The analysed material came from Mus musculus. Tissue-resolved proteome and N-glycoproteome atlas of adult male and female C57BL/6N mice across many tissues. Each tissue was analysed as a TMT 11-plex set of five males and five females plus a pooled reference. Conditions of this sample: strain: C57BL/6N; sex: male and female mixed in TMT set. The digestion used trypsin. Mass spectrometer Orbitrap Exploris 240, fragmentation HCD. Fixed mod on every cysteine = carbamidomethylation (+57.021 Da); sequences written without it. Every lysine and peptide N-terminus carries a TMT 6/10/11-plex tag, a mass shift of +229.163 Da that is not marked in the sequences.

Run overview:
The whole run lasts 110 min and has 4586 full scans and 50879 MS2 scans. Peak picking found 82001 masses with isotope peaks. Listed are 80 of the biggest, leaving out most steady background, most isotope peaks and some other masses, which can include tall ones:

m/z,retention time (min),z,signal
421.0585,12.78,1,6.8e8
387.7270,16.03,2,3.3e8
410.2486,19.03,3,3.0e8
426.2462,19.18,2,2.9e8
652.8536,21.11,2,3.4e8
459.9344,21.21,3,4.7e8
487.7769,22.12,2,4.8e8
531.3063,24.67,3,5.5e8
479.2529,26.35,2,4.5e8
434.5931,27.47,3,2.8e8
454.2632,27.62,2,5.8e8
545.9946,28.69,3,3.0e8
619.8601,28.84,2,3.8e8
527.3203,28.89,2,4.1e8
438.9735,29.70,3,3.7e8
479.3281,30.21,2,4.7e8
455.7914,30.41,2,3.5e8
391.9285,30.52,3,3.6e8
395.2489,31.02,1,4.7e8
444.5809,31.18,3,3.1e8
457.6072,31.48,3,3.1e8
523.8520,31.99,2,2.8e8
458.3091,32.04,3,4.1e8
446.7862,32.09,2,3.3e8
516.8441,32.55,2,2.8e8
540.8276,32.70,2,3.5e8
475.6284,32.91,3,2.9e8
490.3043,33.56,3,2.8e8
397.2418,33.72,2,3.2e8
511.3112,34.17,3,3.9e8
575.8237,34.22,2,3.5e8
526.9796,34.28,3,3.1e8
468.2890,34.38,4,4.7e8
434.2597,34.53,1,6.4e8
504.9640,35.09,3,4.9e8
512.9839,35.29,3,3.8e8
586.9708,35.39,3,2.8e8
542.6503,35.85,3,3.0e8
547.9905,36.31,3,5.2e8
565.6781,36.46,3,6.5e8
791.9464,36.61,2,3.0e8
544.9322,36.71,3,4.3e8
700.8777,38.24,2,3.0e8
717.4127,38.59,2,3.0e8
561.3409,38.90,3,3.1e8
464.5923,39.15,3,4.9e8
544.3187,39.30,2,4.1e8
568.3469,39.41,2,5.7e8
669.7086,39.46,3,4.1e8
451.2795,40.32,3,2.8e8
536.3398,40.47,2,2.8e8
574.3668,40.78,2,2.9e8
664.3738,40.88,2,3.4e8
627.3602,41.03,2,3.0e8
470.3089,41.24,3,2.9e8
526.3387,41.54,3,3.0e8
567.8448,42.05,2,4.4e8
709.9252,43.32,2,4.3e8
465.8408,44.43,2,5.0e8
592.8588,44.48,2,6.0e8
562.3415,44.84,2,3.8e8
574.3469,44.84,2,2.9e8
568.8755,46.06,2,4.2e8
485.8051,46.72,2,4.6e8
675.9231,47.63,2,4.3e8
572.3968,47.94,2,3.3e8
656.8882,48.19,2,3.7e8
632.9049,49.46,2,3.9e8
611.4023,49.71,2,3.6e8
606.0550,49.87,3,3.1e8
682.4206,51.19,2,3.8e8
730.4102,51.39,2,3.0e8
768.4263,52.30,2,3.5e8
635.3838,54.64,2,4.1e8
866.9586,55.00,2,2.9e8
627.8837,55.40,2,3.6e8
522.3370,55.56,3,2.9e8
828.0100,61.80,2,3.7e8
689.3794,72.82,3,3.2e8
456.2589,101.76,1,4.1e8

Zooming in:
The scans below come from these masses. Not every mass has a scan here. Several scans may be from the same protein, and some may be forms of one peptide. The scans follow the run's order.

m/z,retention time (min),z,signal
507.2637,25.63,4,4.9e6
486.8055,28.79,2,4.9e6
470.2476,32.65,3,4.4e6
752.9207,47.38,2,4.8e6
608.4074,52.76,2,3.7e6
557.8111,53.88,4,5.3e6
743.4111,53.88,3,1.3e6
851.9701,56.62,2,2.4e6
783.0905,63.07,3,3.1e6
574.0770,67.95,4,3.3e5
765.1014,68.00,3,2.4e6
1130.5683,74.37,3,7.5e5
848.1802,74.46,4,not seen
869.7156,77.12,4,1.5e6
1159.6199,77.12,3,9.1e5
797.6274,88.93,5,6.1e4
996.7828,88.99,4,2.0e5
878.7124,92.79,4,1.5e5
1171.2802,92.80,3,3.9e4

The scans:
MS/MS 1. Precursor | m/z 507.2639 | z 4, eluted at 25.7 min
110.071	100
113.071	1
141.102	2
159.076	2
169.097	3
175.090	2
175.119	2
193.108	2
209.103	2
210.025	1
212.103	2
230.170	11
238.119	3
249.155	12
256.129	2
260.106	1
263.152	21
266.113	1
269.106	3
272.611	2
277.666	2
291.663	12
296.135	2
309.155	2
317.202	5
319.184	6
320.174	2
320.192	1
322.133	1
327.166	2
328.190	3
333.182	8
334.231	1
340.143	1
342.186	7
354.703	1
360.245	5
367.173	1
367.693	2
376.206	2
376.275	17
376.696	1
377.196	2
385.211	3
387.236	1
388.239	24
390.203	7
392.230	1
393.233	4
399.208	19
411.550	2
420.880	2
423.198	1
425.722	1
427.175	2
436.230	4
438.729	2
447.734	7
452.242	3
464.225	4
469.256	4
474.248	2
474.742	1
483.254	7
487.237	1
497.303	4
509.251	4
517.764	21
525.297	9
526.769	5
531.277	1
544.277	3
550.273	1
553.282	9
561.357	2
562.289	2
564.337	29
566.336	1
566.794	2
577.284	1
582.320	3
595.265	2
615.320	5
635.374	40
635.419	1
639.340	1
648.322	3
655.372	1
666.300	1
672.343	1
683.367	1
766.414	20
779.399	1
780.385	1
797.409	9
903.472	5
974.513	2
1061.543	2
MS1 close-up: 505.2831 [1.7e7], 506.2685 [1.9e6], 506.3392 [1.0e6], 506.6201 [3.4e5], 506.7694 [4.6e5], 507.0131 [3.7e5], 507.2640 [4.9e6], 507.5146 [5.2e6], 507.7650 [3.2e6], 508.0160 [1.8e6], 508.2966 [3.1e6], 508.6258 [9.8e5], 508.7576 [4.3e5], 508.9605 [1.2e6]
First choice: SAHGTNPASAHMAGMK, probability 99%
Assigned peaks: 110.07 is immonium H | 141.10 is int(PA-CO) | 159.08 is int(GT) | 169.10 is int(PA) | 209.10 is int(AH) | 212.10 is int(NP) | 230.17 is cleaved tag | 238.12 is int(PAS-H2O) | 256.13 is int(PAS) | 260.11 is int(MAG) | 263.15 is b3(2+) | 269.11 is int(HM) | 291.66 is b4(2+) | 296.14 is int(HGT) | 317.20 is b1 | 327.17 is int(PASA) | 333.18 is b5-H2O(2+) | 340.14 is int(AHM) | 342.19 is b5(2+) | 360.25 is a2 | 367.17 is int(AHGT) | 376.28 is y1 | 388.24 is b2 | 390.20 is b6-H2O(2+) | 399.21 is b6(2+) | 420.88 is b11(3+) | 427.18 is int(SAHM) | 438.73 is b7-H2O(2+) | 447.73 is b7(2+) | 452.24 is y6(2+) | 464.23 is int(PASAH) | 474.25 is b8-H2O(2+) | 474.74 is b8-NH3(2+) | 483.25 is b8(2+) | 497.30 is a3 | 517.76 is b9-H2O(2+) | 525.30 is b3 | 526.77 is b9(2+) | 531.28 is y8(2+) | 553.28 is b10-H2O(2+) | 562.29 is b10(2+) | 564.34 is y3 | 566.79 is y9(2+) | 582.32 is b4 | 595.27 is int(PASAHM) | 615.32 is y10(2+) | 635.37 is y4 | 655.37 is a5 | 672.34 is y11(2+) | 683.37 is b5 | 766.41 is y5 | 779.40 is b6-H2O | 780.39 is b6-NH3 | 797.41 is b6 | 903.47 is y6 | 974.51 is y7 | 1061.54 is y8

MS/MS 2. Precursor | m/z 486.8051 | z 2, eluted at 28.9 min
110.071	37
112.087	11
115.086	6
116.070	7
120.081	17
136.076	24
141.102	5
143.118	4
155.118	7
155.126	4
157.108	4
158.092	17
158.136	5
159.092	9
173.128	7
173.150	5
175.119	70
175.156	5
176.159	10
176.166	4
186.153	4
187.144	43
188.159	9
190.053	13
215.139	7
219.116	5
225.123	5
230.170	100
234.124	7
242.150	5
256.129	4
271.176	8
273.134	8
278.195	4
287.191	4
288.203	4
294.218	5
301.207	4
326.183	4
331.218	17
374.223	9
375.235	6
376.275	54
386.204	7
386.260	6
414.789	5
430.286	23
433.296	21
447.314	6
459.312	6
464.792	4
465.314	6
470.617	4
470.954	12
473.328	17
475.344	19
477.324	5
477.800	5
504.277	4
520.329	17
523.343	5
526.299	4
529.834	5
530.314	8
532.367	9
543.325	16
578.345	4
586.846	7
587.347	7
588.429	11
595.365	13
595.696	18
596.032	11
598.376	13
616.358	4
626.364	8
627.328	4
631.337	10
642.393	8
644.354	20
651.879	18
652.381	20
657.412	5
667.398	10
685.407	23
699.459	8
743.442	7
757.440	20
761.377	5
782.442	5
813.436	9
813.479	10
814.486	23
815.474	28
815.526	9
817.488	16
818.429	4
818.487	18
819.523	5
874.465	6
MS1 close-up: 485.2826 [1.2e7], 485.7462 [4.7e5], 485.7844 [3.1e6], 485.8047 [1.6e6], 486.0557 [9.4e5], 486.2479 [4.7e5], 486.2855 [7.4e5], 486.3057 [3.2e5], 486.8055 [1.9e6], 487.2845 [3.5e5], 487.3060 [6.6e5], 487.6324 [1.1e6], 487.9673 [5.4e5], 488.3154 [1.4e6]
First choice: TVPASIR, probability 95%
Assigned peaks: 112.09 is immonium R-NH3 | 157.11 is y1-H2O | 158.09 is y1-NH3 | 175.12 is y1 | 230.17 is cleaved tag | 271.18 is y2-NH3 | 288.20 is y2 | 331.22 is b1 | 375.24 is y3 | 430.29 is b2 | 477.80 is p-H2O(2+) | 526.30 is y5-NH3 | 543.33 is y5 | 598.38 is b4 | 642.39 is y6 | 657.41 is a5 | 667.40 is b5-H2O | 685.41 is b5

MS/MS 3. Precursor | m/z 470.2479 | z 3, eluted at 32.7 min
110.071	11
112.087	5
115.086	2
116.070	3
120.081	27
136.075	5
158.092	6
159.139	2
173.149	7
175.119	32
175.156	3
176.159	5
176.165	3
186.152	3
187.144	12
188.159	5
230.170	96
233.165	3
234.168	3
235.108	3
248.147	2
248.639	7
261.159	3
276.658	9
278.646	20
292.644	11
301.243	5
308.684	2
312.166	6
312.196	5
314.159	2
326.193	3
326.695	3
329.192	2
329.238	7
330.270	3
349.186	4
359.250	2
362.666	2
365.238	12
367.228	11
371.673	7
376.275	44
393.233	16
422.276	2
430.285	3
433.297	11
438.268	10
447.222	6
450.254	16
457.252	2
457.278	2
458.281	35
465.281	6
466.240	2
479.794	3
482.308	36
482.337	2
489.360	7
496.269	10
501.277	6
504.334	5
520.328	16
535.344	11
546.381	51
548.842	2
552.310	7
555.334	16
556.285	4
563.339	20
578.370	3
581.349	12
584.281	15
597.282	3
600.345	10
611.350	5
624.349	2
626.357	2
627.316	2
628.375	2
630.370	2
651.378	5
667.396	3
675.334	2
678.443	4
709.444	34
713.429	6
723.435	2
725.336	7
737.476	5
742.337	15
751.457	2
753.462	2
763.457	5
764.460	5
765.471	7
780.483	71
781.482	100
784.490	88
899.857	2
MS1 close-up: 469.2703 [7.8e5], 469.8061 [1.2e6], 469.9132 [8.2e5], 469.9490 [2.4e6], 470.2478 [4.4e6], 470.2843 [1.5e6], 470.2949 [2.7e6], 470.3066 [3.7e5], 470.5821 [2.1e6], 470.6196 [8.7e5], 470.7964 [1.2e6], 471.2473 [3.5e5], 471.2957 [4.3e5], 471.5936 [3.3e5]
First choice: HEMDFSGK, probability 90%
Assigned peaks: 110.07 is immonium H | 120.08 is immonium F | 230.17 is cleaved tag | 248.64 is b2(2+) | 314.16 is b3(2+) | 359.25 is y1-NH3 | 362.67 is b4-H2O(2+) | 367.23 is b1 | 371.67 is b4(2+) | 376.28 is y1 | 433.30 is y2 | 496.27 is b2 | 520.33 is y3 | 627.32 is b3 | 667.40 is y4 | 742.34 is b4

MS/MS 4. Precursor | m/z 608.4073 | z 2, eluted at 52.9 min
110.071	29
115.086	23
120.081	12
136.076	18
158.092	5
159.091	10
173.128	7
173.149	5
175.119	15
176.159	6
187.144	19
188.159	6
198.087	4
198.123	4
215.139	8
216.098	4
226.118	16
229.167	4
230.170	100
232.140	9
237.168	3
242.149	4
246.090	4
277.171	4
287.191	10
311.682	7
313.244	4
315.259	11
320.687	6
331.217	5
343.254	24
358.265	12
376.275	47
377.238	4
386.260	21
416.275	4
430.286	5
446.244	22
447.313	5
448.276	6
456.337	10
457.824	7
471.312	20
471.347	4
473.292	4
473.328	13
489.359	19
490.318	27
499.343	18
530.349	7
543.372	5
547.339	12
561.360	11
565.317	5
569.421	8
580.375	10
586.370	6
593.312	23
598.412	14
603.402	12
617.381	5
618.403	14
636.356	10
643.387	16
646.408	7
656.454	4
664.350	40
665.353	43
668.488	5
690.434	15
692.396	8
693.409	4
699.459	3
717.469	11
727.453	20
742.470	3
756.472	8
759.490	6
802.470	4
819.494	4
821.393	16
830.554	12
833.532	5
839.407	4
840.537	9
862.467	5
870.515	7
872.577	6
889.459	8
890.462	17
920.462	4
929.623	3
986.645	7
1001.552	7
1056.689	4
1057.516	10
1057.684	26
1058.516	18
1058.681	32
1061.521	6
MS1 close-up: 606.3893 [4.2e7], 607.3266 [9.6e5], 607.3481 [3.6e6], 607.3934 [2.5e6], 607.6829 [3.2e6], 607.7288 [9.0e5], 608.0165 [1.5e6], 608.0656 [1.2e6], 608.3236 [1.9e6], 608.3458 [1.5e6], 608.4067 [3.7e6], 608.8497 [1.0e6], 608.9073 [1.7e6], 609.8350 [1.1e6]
First choice: GVLVELK, probability 99%
Assigned peaks: 230.17 is cleaved tag | 287.19 is b1 | 358.27 is a2 | 376.28 is y1 | 386.26 is b2 | 471.35 is a3 | 489.36 is y2 | 499.34 is b3 | 598.41 is b4 | 618.40 is y3 | 699.46 is y4-H2O | 717.47 is y4 | 727.45 is b5 | 830.55 is y5 | 840.54 is b6 | 929.62 is y6
Further peaks fit a co-eluting peptide: TDFAPQLQSLNK, charge 3, m/z 607.35; its peaks: 446.24 is b2 | 490.32 is y2 | 593.31 is b3 | 603.40 is y3 | 664.35 is b4 | 690.43 is y4 | 889.46 is b6

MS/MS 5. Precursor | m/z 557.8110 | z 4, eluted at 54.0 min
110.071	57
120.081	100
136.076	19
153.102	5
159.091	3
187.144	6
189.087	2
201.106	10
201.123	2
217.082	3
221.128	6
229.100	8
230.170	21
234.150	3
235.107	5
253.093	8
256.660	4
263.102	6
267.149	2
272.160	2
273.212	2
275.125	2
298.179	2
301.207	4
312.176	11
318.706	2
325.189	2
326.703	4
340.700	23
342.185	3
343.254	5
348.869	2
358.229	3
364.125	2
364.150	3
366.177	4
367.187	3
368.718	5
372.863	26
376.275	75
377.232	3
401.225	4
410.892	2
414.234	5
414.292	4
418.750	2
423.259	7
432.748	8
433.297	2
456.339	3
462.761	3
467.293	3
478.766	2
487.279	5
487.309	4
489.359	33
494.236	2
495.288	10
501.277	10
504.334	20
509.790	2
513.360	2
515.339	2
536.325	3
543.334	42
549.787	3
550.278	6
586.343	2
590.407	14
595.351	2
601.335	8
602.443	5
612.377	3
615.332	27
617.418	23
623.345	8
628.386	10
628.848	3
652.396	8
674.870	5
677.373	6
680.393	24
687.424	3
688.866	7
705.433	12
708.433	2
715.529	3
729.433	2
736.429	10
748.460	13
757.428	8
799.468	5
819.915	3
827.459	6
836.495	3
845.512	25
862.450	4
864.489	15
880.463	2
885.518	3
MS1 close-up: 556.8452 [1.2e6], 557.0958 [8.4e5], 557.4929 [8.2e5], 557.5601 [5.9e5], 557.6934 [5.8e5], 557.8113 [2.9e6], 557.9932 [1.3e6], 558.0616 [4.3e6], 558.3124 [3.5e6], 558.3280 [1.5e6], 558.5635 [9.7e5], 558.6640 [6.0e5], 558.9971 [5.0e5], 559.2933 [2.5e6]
First choice: AGHQLQHDLFFDTLK, probability 99%
Assigned peaks: 110.07 is immonium H | 120.08 is immonium F | 189.09 is int(DT-CO) | 217.08 is int(DT) | 230.17 is cleaved tag | 235.11 is int(FD-CO) | 253.09 is int(HD) | 263.10 is int(FD) | 273.21 is a1 | 301.21 is b1 | 312.18 is b4(2+) | 358.23 is b2 | 364.15 is int(FDT) | 366.18 is int(HDL) | 368.72 is b5(2+) | 372.86 is b8(3+) | 376.28 is y1 | 432.75 is b6(2+) | 467.29 is a3 | 489.36 is y2 | 494.24 is int(LQHD) | 495.29 is b3 | 501.28 is b7(2+) | 549.79 is b8-H2O(2+) | 550.28 is b8-NH3(2+) | 590.41 is y3 | 595.35 is a4 | 615.33 is b9(2+) | 623.35 is b4 | 687.42 is y4-H2O | 688.87 is b10(2+) | 705.43 is y4 | 708.43 is a5 | 736.43 is b5 | 819.92 is b12(2+) | 836.50 is a6 | 864.49 is b6

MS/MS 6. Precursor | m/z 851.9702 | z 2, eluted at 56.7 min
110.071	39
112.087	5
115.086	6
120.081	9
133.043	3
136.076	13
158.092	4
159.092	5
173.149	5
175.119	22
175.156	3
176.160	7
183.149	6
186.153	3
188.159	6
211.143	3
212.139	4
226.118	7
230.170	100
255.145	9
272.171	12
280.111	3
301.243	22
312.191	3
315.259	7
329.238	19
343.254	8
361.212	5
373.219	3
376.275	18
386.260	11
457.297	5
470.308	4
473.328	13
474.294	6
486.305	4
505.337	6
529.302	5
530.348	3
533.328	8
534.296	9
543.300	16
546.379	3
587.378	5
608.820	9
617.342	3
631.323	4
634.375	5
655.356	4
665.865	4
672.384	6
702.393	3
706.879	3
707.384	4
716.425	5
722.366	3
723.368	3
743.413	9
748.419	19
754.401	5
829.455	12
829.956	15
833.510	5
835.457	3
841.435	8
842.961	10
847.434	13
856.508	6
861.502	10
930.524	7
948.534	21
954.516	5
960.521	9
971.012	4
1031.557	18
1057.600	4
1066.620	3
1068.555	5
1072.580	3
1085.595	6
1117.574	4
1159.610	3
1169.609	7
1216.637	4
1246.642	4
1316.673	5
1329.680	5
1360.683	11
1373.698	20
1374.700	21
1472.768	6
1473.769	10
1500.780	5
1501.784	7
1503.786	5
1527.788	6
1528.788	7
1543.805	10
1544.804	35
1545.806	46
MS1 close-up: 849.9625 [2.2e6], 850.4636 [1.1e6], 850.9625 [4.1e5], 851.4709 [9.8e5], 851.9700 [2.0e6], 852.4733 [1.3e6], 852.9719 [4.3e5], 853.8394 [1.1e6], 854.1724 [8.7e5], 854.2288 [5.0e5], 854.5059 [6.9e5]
First choice: LNSSSELAPITWR, probability 98%
Assigned peaks: 112.09 is immonium R-NH3 | 158.09 is y1-NH3 | 159.09 is immonium W | 175.12 is y1 | 230.17 is cleaved tag | 315.26 is a1 | 343.25 is b1 | 457.30 is b2 | 655.36 is y5-NH3 | 672.38 is y5 | 743.41 is y6 | 842.96 is p-H2O(2+) | 847.43 is b6 | 856.51 is y7 | 960.52 is b7 | 1031.56 is b8 | 1072.58 is y9 | 1159.61 is y10 | 1246.64 is y11 | 1360.68 is y12
Further peaks fit a co-eluting peptide: VGFTNISHMLTPR, charge 2, m/z 851.47; its peaks: 272.17 is y2 | 373.22 is y3 | 386.26 is b2 | 486.31 is y4 | 533.33 is b3 | 617.34 is y5 | 634.38 is b4 | 748.42 is b5 | 754.40 is y6 | 841.44 is y7 | 861.50 is b6 | 948.53 is b7 | 954.52 is y8 | 1068.56 is y9 | 1085.60 is b8 | 1169.61 is y10 | 1216.64 is b9 | 1316.67 is y11 | 1373.70 is y12

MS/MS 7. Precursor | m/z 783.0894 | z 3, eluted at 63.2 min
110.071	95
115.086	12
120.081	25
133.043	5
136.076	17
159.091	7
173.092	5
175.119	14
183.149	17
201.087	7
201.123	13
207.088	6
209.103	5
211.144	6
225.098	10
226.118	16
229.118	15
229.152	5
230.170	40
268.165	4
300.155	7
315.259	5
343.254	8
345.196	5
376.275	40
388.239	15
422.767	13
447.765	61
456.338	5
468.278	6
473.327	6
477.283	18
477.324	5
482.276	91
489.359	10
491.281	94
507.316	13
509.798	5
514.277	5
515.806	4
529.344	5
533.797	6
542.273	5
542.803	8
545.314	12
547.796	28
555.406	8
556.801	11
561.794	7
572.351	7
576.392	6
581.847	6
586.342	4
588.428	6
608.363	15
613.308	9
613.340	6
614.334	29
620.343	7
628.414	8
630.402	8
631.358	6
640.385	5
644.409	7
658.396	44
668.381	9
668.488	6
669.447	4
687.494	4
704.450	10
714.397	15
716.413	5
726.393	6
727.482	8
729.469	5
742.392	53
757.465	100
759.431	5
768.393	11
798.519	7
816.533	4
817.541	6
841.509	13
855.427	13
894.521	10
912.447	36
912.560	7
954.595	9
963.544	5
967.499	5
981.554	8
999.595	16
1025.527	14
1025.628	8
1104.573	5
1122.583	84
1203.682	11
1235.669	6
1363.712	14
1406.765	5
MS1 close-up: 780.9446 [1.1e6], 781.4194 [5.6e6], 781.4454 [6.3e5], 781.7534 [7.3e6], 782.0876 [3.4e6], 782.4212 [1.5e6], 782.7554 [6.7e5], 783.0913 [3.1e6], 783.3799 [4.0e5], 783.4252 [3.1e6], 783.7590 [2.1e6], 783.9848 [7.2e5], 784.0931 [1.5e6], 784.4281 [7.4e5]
First choice: DISLVHSMIPLGSCTMK, probability 99%
Assigned peaks: 110.07 is immonium H | 133.04 is immonium C(cam) | 183.15 is int(IP-CO) | 201.12 is int(IS) | 207.09 is int(HS-H2O) | 211.14 is int(IP) | 225.10 is int(HS) | 230.17 is cleaved tag | 268.17 is int(PLG) | 345.20 is b1 | 376.28 is y1 | 447.77 is b6(2+) | 482.28 is b7-H2O(2+) | 491.28 is b7(2+) | 507.32 is y2 | 545.31 is b3 | 547.80 is b8-H2O(2+) | 556.80 is b8(2+) | 561.79 is y8(2+) | 608.36 is y3 | 613.34 is b9(2+) | 630.40 is a4 | 640.39 is b4-H2O | 658.40 is b4 | 729.47 is a5 | 757.47 is b5 | 768.39 is y4 | 855.43 is y5 | 894.52 is b6 | 912.45 is y6 | 963.54 is b7-H2O | 981.55 is b7 | 1025.53 is y7 | 1104.57 is y8-H2O | 1122.58 is y8 | 1235.67 is y9

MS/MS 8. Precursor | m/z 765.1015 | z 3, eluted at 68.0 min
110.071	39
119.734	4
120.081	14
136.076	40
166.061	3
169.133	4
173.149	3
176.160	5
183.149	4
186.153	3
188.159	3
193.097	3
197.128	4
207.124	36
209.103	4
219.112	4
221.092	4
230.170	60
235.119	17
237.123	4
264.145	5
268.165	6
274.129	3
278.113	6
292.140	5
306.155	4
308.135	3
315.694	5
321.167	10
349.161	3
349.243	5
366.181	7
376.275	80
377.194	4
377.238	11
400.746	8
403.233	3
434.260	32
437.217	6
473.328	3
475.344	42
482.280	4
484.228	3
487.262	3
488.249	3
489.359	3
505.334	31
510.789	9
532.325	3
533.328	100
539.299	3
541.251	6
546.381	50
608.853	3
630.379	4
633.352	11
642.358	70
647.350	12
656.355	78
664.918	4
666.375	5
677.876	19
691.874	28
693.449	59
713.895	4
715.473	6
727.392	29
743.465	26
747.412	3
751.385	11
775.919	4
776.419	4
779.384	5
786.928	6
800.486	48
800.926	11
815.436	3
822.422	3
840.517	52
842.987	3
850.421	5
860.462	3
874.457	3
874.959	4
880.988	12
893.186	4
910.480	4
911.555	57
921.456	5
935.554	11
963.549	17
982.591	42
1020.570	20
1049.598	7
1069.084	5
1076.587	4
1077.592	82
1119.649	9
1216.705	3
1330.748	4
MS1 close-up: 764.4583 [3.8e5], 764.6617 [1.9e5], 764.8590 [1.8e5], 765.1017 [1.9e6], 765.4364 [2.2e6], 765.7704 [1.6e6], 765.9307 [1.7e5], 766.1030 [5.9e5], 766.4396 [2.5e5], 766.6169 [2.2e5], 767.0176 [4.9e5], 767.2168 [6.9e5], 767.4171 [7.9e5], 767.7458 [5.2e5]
First choice: FGVPLGYGGPHAAFFAVK, probability 99%
Assigned peaks: 110.07 is immonium H | 120.08 is immonium F | 136.08 is immonium Y | 169.13 is int(VP-CO) | 193.10 is int(GY-CO) | 197.13 is int(VP) | 207.12 is int(PH-CO) | 209.10 is int(HA) | 219.11 is int(AF) | 221.09 is int(GY) | 230.17 is cleaved tag | 235.12 is int(PH) | 268.17 is int(PLG) | 278.11 is int(GYG) | 292.14 is int(GPH) | 306.16 is int(PHA) | 349.16 is int(GGPH) | 349.24 is a1 | 366.18 is int(AFF) | 376.28 is y1 | 377.19 is int(PHAA) | 377.24 is b1 | 434.26 is b2 | 437.22 is int(AAFF) | 475.34 is y2 | 488.25 is int(PLGYG) | 505.33 is a3 | 533.33 is b3 | 546.38 is y3 | 608.85 is y9(2+) | 630.38 is b4 | 647.35 is b11-H2O(2+) | 656.36 is b11(2+) | 691.87 is b12(2+) | 693.45 is y4 | 715.47 is a5 | 727.39 is b13(2+) | 743.47 is b5 | 747.41 is y12(2+) | 775.92 is y13(2+) | 776.42 is y13(2+) isotope | 800.49 is b6 | 800.93 is b14(2+) | 840.52 is y5 | 874.46 is b15(2+) | 874.96 is b15(2+) isotope | 880.99 is y15(2+) | 911.56 is y6 | 935.55 is a7 | 963.55 is b7 | 982.59 is y7 | 1020.57 is b8 | 1049.60 is a9 | 1077.59 is b9 | 1119.65 is y8 | 1216.71 is y9 | 1330.75 is y11

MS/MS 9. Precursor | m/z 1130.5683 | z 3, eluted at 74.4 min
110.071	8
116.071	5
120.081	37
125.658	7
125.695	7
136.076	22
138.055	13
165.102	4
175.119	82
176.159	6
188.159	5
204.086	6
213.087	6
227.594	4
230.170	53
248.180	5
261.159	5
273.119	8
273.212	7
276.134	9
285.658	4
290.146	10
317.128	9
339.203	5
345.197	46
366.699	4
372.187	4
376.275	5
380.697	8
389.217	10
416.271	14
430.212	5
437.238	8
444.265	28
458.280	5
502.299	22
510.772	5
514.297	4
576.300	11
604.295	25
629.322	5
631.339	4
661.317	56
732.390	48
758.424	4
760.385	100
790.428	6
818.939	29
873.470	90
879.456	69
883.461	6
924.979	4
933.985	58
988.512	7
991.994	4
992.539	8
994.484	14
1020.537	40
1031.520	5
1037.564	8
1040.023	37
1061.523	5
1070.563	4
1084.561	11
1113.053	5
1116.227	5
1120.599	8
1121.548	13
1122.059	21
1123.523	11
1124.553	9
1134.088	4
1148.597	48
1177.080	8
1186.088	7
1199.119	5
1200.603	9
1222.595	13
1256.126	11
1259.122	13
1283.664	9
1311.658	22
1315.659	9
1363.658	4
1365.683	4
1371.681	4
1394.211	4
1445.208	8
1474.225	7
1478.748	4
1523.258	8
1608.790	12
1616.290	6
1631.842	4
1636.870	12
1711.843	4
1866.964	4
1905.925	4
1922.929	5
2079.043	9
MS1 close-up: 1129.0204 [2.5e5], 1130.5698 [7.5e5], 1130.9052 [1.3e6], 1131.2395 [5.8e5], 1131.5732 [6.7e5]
First choice: DVCGVLFQYPDTEGKVEDFTELVDR, probability 99%
Assigned peaks: 120.08 is immonium F | 136.08 is immonium Y | 175.12 is y1 | 213.09 is int(PD) | 230.17 is cleaved tag | 261.16 is int(LF) | 273.12 is y2-NH3 | 276.13 is int(FQ) | 290.15 is y2 | 317.13 is int(VCG) | 345.20 is b1 | 366.70 is y6(2+) | 372.19 is y3-NH3 | 389.22 is y3 | 416.27 is a2 | 430.21 is int(CGVL) | 444.27 is b2 | 502.30 is y4 | 576.30 is a3 | 604.30 is b3 | 631.34 is y5 | 661.32 is b4 | 732.39 is y6 | 760.39 is b5 | 790.43 is y11(2+) | 818.94 is y12(2+) | 873.47 is b6 | 879.46 is y7 | 883.46 is y13(2+) | 924.98 is y14-H2O(2+) | 933.99 is y14(2+) | 992.54 is a7 | 994.48 is y8 | 1020.54 is b7 | 1031.52 is y16-NH3(2+) | 1040.02 is y16(2+) | 1084.56 is b15(2+) | 1113.05 is y17-NH3(2+) | 1120.60 is a8 | 1121.55 is y17(2+) | 1122.06 is y17(2+) isotope | 1123.52 is y9 | 1134.09 is b16(2+) | 1148.60 is b8 | 1177.08 is y18-NH3(2+) | 1222.60 is y10 | 1256.13 is b18(2+) | 1259.12 is y19(2+) | 1283.66 is a9 | 1311.66 is b9 | 1315.66 is y20(2+) | 1371.68 is b20-NH3(2+) | 1523.26 is y24(2+) | 1636.87 is y12 | 1866.96 is y14 | 2079.04 is y16

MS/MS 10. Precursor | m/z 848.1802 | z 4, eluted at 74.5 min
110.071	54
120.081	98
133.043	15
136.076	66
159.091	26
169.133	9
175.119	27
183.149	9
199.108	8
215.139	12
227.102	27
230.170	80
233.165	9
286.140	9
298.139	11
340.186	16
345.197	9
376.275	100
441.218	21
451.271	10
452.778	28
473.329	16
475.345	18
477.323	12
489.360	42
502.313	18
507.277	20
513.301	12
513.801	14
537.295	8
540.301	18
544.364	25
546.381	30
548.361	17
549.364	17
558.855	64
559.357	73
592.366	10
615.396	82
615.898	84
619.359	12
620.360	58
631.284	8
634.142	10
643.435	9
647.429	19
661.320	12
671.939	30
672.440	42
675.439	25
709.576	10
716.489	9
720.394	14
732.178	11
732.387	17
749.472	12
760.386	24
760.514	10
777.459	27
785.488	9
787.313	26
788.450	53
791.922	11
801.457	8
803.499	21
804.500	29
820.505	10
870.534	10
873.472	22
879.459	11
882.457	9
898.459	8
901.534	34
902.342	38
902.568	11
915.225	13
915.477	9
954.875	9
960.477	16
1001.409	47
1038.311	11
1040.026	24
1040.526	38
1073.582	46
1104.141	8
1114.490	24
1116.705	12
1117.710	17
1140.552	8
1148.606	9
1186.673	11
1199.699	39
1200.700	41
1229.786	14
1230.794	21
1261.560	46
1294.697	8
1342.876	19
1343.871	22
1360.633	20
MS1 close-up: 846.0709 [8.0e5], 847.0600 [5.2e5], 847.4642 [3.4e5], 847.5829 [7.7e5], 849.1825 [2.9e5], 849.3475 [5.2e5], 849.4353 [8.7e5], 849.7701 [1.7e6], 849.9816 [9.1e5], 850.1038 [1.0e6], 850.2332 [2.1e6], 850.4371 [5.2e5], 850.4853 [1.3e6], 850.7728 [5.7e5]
Same neutral mass as scan 9, at another charge and at about the same time. Recurring here: that scan's b4, b5, b6, b8, y1, y6, y7 and y16(2+).
First choice: DVCGVLFQYPDTEGKVEDFTELVDR, probability 90%
Assigned peaks: 120.08 is immonium F | 133.04 is immonium C(cam) | 136.08 is immonium Y | 175.12 is y1 | 230.17 is cleaved tag | 345.20 is b1 | 661.32 is b4 | 732.39 is y6 | 760.39 is b5 | 873.47 is b6 | 879.46 is y7 | 1040.03 is y16(2+) | 1040.53 is y16(2+) isotope | 1148.61 is b8

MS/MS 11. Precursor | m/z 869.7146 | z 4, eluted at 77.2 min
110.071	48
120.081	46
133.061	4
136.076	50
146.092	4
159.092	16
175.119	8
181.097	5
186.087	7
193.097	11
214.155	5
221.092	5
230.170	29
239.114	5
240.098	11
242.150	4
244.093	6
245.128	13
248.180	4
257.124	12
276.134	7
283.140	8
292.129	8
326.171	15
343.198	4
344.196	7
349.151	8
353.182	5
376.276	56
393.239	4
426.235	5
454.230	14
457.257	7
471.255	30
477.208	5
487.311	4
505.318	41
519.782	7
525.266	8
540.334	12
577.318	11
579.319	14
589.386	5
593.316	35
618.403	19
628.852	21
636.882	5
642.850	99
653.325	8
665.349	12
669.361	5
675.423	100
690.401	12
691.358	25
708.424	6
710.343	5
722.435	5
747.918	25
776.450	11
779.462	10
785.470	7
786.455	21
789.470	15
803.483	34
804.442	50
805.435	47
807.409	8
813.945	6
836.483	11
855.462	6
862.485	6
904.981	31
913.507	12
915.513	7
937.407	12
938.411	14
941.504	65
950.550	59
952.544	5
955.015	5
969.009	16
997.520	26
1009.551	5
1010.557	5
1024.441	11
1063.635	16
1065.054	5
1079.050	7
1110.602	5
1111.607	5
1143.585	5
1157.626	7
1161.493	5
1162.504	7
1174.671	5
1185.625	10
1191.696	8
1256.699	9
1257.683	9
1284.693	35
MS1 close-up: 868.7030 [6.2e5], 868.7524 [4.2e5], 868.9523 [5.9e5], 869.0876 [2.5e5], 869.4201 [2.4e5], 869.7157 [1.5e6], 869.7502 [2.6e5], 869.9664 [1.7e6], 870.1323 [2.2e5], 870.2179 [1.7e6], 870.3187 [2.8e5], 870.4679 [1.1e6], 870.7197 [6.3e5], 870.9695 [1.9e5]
First choice: EFANIHPFVPLDQAQGYQQLFQGLEK, probability 99%
Assigned peaks: 110.07 is immonium H | 120.08 is immonium F | 136.08 is immonium Y | 186.09 is int(AN) | 193.10 is int(GY-CO) | 214.16 is int(QL-CO) | 221.09 is int(GY) | 230.17 is cleaved tag | 242.15 is int(QL) | 244.09 is int(DQ) | 245.13 is int(PF) | 257.12 is int(QQ) | 276.13 is int(FQ) | 292.13 is int(YQ) | 326.17 is int(PLD) | 344.20 is int(PFV) | 349.15 is int(QGY) | 376.28 is y1 | 393.24 is y5-H2O(2+) | 454.23 is int(PLDQ) | 471.26 is b6(2+) | 477.21 is int(QGYQ) | 487.31 is y2-H2O | 505.32 is y2 | 519.78 is b7(2+) | 525.27 is int(PLDQA) | 577.32 is b3 | 593.32 is b8(2+) | 618.40 is y3 | 642.85 is b9(2+) | 653.33 is int(PLDQAQ) | 669.36 is int(PFVPLD) | 675.42 is y4 | 691.36 is b4 | 747.92 is b11(2+) | 776.45 is a5 | 785.47 is y5-H2O | 786.46 is y5-NH3 | 803.48 is y5 | 804.44 is b5 | 805.44 is b12(2+) | 904.98 is b14(2+) | 913.51 is a6 | 941.50 is b6 | 950.55 is y6 | 969.01 is b15(2+) | 997.52 is b16(2+) | 1063.64 is y7 | 1079.05 is b17(2+) | 1157.63 is a8 | 1174.67 is y8-NH3 | 1185.63 is b8 | 1191.70 is y8 | 1256.70 is a9 | 1284.69 is b9

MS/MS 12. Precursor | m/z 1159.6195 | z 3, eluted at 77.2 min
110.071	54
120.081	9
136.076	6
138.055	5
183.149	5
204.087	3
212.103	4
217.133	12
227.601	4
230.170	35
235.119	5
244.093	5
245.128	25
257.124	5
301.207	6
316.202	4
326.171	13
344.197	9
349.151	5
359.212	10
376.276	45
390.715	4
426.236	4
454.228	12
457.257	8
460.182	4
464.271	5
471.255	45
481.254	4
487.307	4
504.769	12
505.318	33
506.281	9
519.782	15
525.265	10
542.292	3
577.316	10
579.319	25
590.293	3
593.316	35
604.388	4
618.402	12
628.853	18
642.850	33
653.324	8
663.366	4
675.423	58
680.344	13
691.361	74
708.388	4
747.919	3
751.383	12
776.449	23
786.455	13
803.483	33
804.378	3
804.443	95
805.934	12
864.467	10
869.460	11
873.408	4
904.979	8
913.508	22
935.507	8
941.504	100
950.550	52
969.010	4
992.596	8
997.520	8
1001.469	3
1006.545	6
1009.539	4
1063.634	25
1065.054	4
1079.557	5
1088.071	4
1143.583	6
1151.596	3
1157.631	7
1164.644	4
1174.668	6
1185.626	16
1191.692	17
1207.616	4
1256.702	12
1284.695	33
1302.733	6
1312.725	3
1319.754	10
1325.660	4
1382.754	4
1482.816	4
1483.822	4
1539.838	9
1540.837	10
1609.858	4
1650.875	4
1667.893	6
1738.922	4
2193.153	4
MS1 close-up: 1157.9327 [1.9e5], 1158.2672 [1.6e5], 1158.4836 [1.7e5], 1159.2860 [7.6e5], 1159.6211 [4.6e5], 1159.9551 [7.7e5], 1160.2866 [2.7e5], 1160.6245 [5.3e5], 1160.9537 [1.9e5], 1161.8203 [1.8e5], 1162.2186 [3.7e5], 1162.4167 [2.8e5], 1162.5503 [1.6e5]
First choice: EFANIHPFVPLDQAQGYQQLFQGLEK with an M+1 precursor, probability 99%
Assigned peaks: 110.07 is immonium H | 120.08 is immonium F | 136.08 is immonium Y | 217.13 is int(PF-CO) | 230.17 is cleaved tag | 235.12 is int(HP) | 244.09 is int(DQ) | 245.13 is int(PF) | 257.12 is int(QQ) | 326.17 is int(PLD) | 344.20 is int(PFV) | 349.15 is int(QGY) | 359.21 is b1 | 376.28 is y1 | 454.23 is int(PLDQ) | 471.26 is b6(2+) | 481.25 is int(HPFV) | 487.31 is y2-H2O | 505.32 is y2 | 506.28 is b2 | 519.78 is b7(2+) | 525.27 is int(PLDQA) | 577.32 is b3 | 593.32 is b8(2+) | 618.40 is y3 | 642.85 is b9(2+) | 653.32 is int(PLDQAQ) | 663.37 is a4 | 675.42 is y4 | 691.36 is b4 | 747.92 is b11(2+) | 776.45 is a5 | 786.46 is y5-NH3 | 803.48 is y5 | 804.44 is b5 | 869.46 is b13(2+) | 904.98 is b14(2+) | 913.51 is a6 | 941.50 is b6 | 950.55 is y6 | 969.01 is b15(2+) | 997.52 is b16(2+) | 1063.63 is y7 | 1088.07 is y17-NH3(2+) | 1157.63 is a8 | 1174.67 is y8-NH3 | 1185.63 is b8 | 1191.69 is y8 | 1256.70 is a9 | 1284.70 is b9 | 1302.73 is y9-NH3 | 1319.75 is y9 | 1482.82 is y10 | 1483.82 is y10 isotope | 1539.84 is y11 | 1540.84 is y11 isotope | 1609.86 is b12 | 1650.88 is y12-NH3 | 1667.89 is y12 | 1738.92 is y13

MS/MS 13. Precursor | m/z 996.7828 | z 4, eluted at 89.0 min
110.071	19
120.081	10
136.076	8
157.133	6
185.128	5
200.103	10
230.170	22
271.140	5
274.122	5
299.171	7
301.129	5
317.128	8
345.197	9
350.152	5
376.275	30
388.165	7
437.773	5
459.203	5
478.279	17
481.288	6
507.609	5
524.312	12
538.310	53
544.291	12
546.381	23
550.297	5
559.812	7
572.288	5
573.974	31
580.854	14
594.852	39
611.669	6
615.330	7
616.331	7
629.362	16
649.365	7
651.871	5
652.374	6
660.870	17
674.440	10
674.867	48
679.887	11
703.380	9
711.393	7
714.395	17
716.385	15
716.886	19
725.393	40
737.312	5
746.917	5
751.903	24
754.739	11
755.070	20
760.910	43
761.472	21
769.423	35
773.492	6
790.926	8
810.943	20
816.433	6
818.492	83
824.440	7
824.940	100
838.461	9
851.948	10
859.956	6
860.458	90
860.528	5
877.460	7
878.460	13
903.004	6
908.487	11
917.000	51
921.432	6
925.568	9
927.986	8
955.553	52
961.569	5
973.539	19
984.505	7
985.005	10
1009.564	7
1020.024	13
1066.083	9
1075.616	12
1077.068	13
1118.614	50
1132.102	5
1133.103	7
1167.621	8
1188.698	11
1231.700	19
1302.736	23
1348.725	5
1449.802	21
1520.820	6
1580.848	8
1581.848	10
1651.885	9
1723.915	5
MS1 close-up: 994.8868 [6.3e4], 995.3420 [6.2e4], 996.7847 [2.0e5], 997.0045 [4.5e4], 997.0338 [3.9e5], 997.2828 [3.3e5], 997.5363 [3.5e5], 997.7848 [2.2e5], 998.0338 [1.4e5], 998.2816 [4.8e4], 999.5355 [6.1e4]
First choice: DKATSNICTAQALLANMAAMFAIYHGSQGLK, probability 99%
Assigned peaks: 110.07 is immonium H | 120.08 is immonium F | 136.08 is immonium Y | 157.13 is int(AL-CO) | 185.13 is int(AL) | 200.10 is int(AQ) | 230.17 is cleaved tag | 271.14 is int(AQA) | 274.12 is int(IC) | 299.17 is int(LAN) | 301.13 is int(YH) | 317.13 is int(ANM) | 345.20 is b1 | 350.15 is int(AMF) | 376.28 is y1 | 388.17 is int(NIC) | 437.77 is b4(2+) | 478.28 is y7(2+) | 481.29 is b5(2+) | 538.31 is b6(2+) | 546.38 is y3 | 559.81 is y8(2+) | 594.85 is b7(2+) | 651.87 is y10(2+) | 652.37 is y10(2+) isotope | 674.44 is y4 | 674.87 is b8(2+) | 716.39 is b9-H2O(2+) | 716.89 is b9-H2O(2+) isotope | 725.39 is b9(2+) | 751.90 is b10-H2O(2+) | 760.91 is b10(2+) | 761.47 is y5 | 773.49 is b3 | 790.93 is y12(2+) | 816.43 is b11-NH3(2+) | 818.49 is y6 | 824.94 is b11(2+) | 851.95 is b12-NH3(2+) | 860.46 is b12(2+) | 908.49 is b13-NH3(2+) | 917.00 is b13(2+) | 955.55 is y7 | 961.57 is b5 | 973.54 is b14(2+) | 984.51 is y16(2+) | 985.01 is y16(2+) isotope | 1020.02 is y17(2+) | 1066.08 is b16(2+) | 1075.62 is b6 | 1118.61 is y8 | 1133.10 is y19(2+) | 1188.70 is b7 | 1231.70 is y9 | 1302.74 is y10 | 1348.73 is b8 | 1520.82 is b10 | 1580.85 is y12 | 1581.85 is y12 isotope | 1651.89 is y13

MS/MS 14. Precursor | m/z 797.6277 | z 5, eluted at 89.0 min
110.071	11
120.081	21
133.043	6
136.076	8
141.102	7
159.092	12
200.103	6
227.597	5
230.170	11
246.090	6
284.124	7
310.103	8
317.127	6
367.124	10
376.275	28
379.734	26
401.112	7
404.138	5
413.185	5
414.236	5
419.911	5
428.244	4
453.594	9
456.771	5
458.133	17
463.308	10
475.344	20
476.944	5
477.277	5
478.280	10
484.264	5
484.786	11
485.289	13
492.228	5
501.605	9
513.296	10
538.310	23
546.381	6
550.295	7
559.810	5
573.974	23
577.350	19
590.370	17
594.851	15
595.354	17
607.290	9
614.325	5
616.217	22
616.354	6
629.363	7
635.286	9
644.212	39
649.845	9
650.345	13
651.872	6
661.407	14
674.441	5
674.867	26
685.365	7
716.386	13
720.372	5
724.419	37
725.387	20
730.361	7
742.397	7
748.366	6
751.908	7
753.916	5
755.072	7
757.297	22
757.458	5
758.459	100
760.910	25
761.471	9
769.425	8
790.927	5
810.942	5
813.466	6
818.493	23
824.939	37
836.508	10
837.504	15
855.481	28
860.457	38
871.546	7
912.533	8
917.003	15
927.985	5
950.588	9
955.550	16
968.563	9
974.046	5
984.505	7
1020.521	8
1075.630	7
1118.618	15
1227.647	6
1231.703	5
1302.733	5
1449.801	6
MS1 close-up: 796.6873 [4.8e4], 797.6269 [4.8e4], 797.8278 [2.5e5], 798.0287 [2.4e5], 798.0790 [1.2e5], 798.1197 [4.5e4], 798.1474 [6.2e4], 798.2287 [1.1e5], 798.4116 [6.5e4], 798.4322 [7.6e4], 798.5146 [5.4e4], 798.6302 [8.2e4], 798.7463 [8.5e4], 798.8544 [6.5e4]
The same neutral mass as scan 13, at another charge and at about the same time. Recurring here: scan 13's y7(2+), y8, y8(2+), y9, y10, y10(2+), y12(2+) and y16(2+).
First choice: DKATSNICTAQALLANMAAMFAIYHGSQGLK, probability 99%
Assigned peaks: 110.07 is immonium H | 120.08 is immonium F | 133.04 is immonium C(cam) | 136.08 is immonium Y | 230.17 is cleaved tag | 317.13 is int(ANM) | 376.28 is y1 | 478.28 is y7(2+) | 538.31 is b6(2+) | 546.38 is y3 | 559.81 is y8(2+) | 594.85 is b7(2+) | 595.35 is b7(2+) isotope | 616.35 is y9(2+) | 651.87 is y10(2+) | 674.44 is y4 | 674.87 is b8(2+) | 716.39 is b9-H2O(2+) | 725.39 is b9(2+) | 751.91 is b10-H2O(2+) | 760.91 is b10(2+) | 761.47 is y5 | 790.93 is y12(2+) | 818.49 is y6 | 824.94 is b11(2+) | 860.46 is b12(2+) | 917.00 is b13(2+) | 955.55 is y7 | 984.51 is y16(2+) | 1118.62 is y8 | 1231.70 is y9 | 1302.73 is y10

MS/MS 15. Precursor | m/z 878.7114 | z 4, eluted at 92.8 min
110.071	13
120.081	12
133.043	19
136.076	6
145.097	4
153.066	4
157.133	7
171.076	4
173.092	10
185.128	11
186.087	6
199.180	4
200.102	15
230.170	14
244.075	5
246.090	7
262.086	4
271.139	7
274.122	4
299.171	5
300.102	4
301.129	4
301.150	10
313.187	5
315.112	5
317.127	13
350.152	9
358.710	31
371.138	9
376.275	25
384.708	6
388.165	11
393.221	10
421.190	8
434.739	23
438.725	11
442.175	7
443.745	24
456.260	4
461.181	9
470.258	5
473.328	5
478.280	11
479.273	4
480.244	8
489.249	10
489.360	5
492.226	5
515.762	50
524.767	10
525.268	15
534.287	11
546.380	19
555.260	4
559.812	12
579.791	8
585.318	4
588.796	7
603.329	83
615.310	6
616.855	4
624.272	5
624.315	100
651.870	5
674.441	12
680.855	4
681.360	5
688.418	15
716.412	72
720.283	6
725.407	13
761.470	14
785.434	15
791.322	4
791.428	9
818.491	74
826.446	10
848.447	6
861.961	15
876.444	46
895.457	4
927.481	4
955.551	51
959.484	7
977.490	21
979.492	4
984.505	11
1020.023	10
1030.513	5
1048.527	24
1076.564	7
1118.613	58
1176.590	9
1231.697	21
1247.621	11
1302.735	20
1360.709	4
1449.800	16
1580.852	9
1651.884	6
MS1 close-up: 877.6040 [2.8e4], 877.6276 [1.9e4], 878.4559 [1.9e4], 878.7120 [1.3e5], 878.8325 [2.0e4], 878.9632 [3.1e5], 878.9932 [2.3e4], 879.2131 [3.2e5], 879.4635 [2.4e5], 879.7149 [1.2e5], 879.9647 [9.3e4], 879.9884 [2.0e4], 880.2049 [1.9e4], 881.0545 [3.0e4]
Against scan 13, the neutral mass is about 472.29 Da lighter. The peaks in common include that scan's y8(2+), y9, y10, y10(2+), y12, y13, y16(2+) and y17(2+). Shifted by that mass: scan 13's b6 to 603.33 (b4 here), b7 to 716.41 (b5 here), b8 to 876.44 (b6 here), b10 to 1048.53 (b8 here).
First choice: ATSNICTAQALLANMAAMFAIYHGSQGLK, probability 99%
Assigned peaks: 110.07 is immonium H | 120.08 is immonium F | 133.04 is immonium C(cam) | 136.08 is immonium Y | 145.10 is int(TA-CO) | 157.13 is int(AL-CO) | 173.09 is int(TA) | 185.13 is int(AL) | 186.09 is int(AN) | 200.10 is int(AQ) | 230.17 is cleaved tag | 244.08 is int(CT-H2O) | 246.09 is int(NM) | 262.09 is int(CT) | 271.14 is int(AQA) | 274.12 is int(IC) | 299.17 is int(LAN) | 301.13 is int(YH) | 301.15 is int(TAQ) | 313.19 is int(QAL) | 317.13 is int(ANM) | 350.15 is int(AMF) | 376.28 is y1 | 388.17 is int(NIC) | 421.19 is int(AAMF) | 461.18 is int(CTAQ) | 478.28 is y7(2+) | 489.36 is y2 | 546.38 is y3 | 559.81 is y8(2+) | 585.32 is b4-H2O | 603.33 is b4 | 651.87 is y10(2+) | 674.44 is y4 | 688.42 is a5 | 716.41 is b5 | 725.41 is y11(2+) | 761.47 is y5 | 818.49 is y6 | 826.45 is y13(2+) | 848.45 is a6 | 861.96 is y14(2+) | 876.44 is b6 | 927.48 is y15(2+) | 955.55 is y7 | 959.48 is b7-H2O | 977.49 is b7 | 984.51 is y16(2+) | 1020.02 is y17(2+) | 1030.51 is b8-H2O | 1048.53 is b8 | 1076.56 is y18(2+) | 1118.61 is y8 | 1176.59 is b9 | 1231.70 is y9 | 1247.62 is b10 | 1302.74 is y10 | 1360.71 is b11 | 1449.80 is y11 | 1580.85 is y12 | 1651.88 is y13

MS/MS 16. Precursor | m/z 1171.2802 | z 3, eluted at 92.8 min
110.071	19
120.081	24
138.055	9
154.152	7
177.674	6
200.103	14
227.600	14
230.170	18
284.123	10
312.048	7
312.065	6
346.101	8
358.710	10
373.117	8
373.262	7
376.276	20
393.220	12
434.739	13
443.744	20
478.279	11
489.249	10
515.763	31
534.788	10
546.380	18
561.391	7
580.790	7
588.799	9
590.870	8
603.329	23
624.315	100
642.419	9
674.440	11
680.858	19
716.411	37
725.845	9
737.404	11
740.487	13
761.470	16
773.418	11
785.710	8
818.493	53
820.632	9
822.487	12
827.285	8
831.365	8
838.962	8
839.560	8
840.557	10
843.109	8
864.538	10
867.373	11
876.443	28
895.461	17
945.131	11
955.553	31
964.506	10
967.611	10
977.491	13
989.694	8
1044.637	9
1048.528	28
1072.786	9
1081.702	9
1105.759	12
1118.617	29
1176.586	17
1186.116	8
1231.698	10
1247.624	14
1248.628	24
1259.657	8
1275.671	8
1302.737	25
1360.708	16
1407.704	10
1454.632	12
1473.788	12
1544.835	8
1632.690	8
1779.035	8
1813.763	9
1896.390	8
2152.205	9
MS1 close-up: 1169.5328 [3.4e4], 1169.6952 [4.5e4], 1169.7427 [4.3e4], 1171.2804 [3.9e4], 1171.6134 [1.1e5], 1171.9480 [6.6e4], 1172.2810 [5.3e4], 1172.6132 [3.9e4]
Same neutral mass as scan 15, at another charge and at about the same time. Shared peaks include scan 15's y4, y5, y6, y7, y7(2+), y8, y9 and y10.
First choice: ATSNICTAQALLANMAAMFAIYHGSQGLK, probability 99%
Assigned peaks: 110.07 is immonium H | 120.08 is immonium F | 230.17 is cleaved tag | 376.28 is y1 | 478.28 is y7(2+) | 546.38 is y3 | 603.33 is b4 | 674.44 is y4 | 716.41 is b5 | 761.47 is y5 | 818.49 is y6 | 876.44 is b6 | 955.55 is y7 | 977.49 is b7 | 1048.53 is b8 | 1118.62 is y8 | 1176.59 is b9 | 1231.70 is y9 | 1247.62 is b10 | 1259.66 is y22-NH3(2+) | 1302.74 is y10 | 1360.71 is b11 | 1473.79 is b12 | 1544.84 is b13

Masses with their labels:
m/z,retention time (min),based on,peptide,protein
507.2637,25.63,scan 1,SAHGTNPASAHMAGMK,Gldc
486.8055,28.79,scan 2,TVPASIR,Gldc
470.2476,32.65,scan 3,HEMDFSGK,Gldc
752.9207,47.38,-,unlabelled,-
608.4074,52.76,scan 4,GVLVELK,Gldc
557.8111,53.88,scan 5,AGHQLQHDLFFDTLK,Gldc
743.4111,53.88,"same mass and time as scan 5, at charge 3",AGHQLQHDLFFDTLK,Gldc
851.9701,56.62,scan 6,LNSSSELAPITWR,Gldc
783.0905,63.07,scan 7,DISLVHSMIPLGSCTMK,Gldc
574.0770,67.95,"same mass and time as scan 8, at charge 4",FGVPLGYGGPHAAFFAVK,Gldc
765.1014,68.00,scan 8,FGVPLGYGGPHAAFFAVK,Gldc
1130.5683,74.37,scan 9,DVCGVLFQYPDTEGKVEDFTELVDR,Gldc
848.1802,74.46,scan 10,DVCGVLFQYPDTEGKVEDFTELVDR,Gldc
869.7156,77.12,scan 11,EFANIHPFVPLDQAQGYQQLFQGLEK,Gldc
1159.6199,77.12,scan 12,EFANIHPFVPLDQAQGYQQLFQGLEK with an M+1 precursor,Gldc
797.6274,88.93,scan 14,DKATSNICTAQALLANMAAMFAIYHGSQGLK,Gldc
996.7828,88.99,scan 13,DKATSNICTAQALLANMAAMFAIYHGSQGLK,Gldc
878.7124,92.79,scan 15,ATSNICTAQALLANMAAMFAIYHGSQGLK,Gldc
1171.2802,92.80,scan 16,ATSNICTAQALLANMAAMFAIYHGSQGLK,Gldc

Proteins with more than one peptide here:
- Scans 1, 2, 3, 4, 5, 6, 7, 8, 9, 10, 11, 12, 13, 14, 15 and 16: 12 peptides of Glycine dehydrogenase (decarboxylating), mitochondrial (Gldc, Q91W43). These scans cover residues 99-105, 246-252, 255-287, 325-342, 380-410, 430-444, 550-605 and 654-669 of its 1025 residues.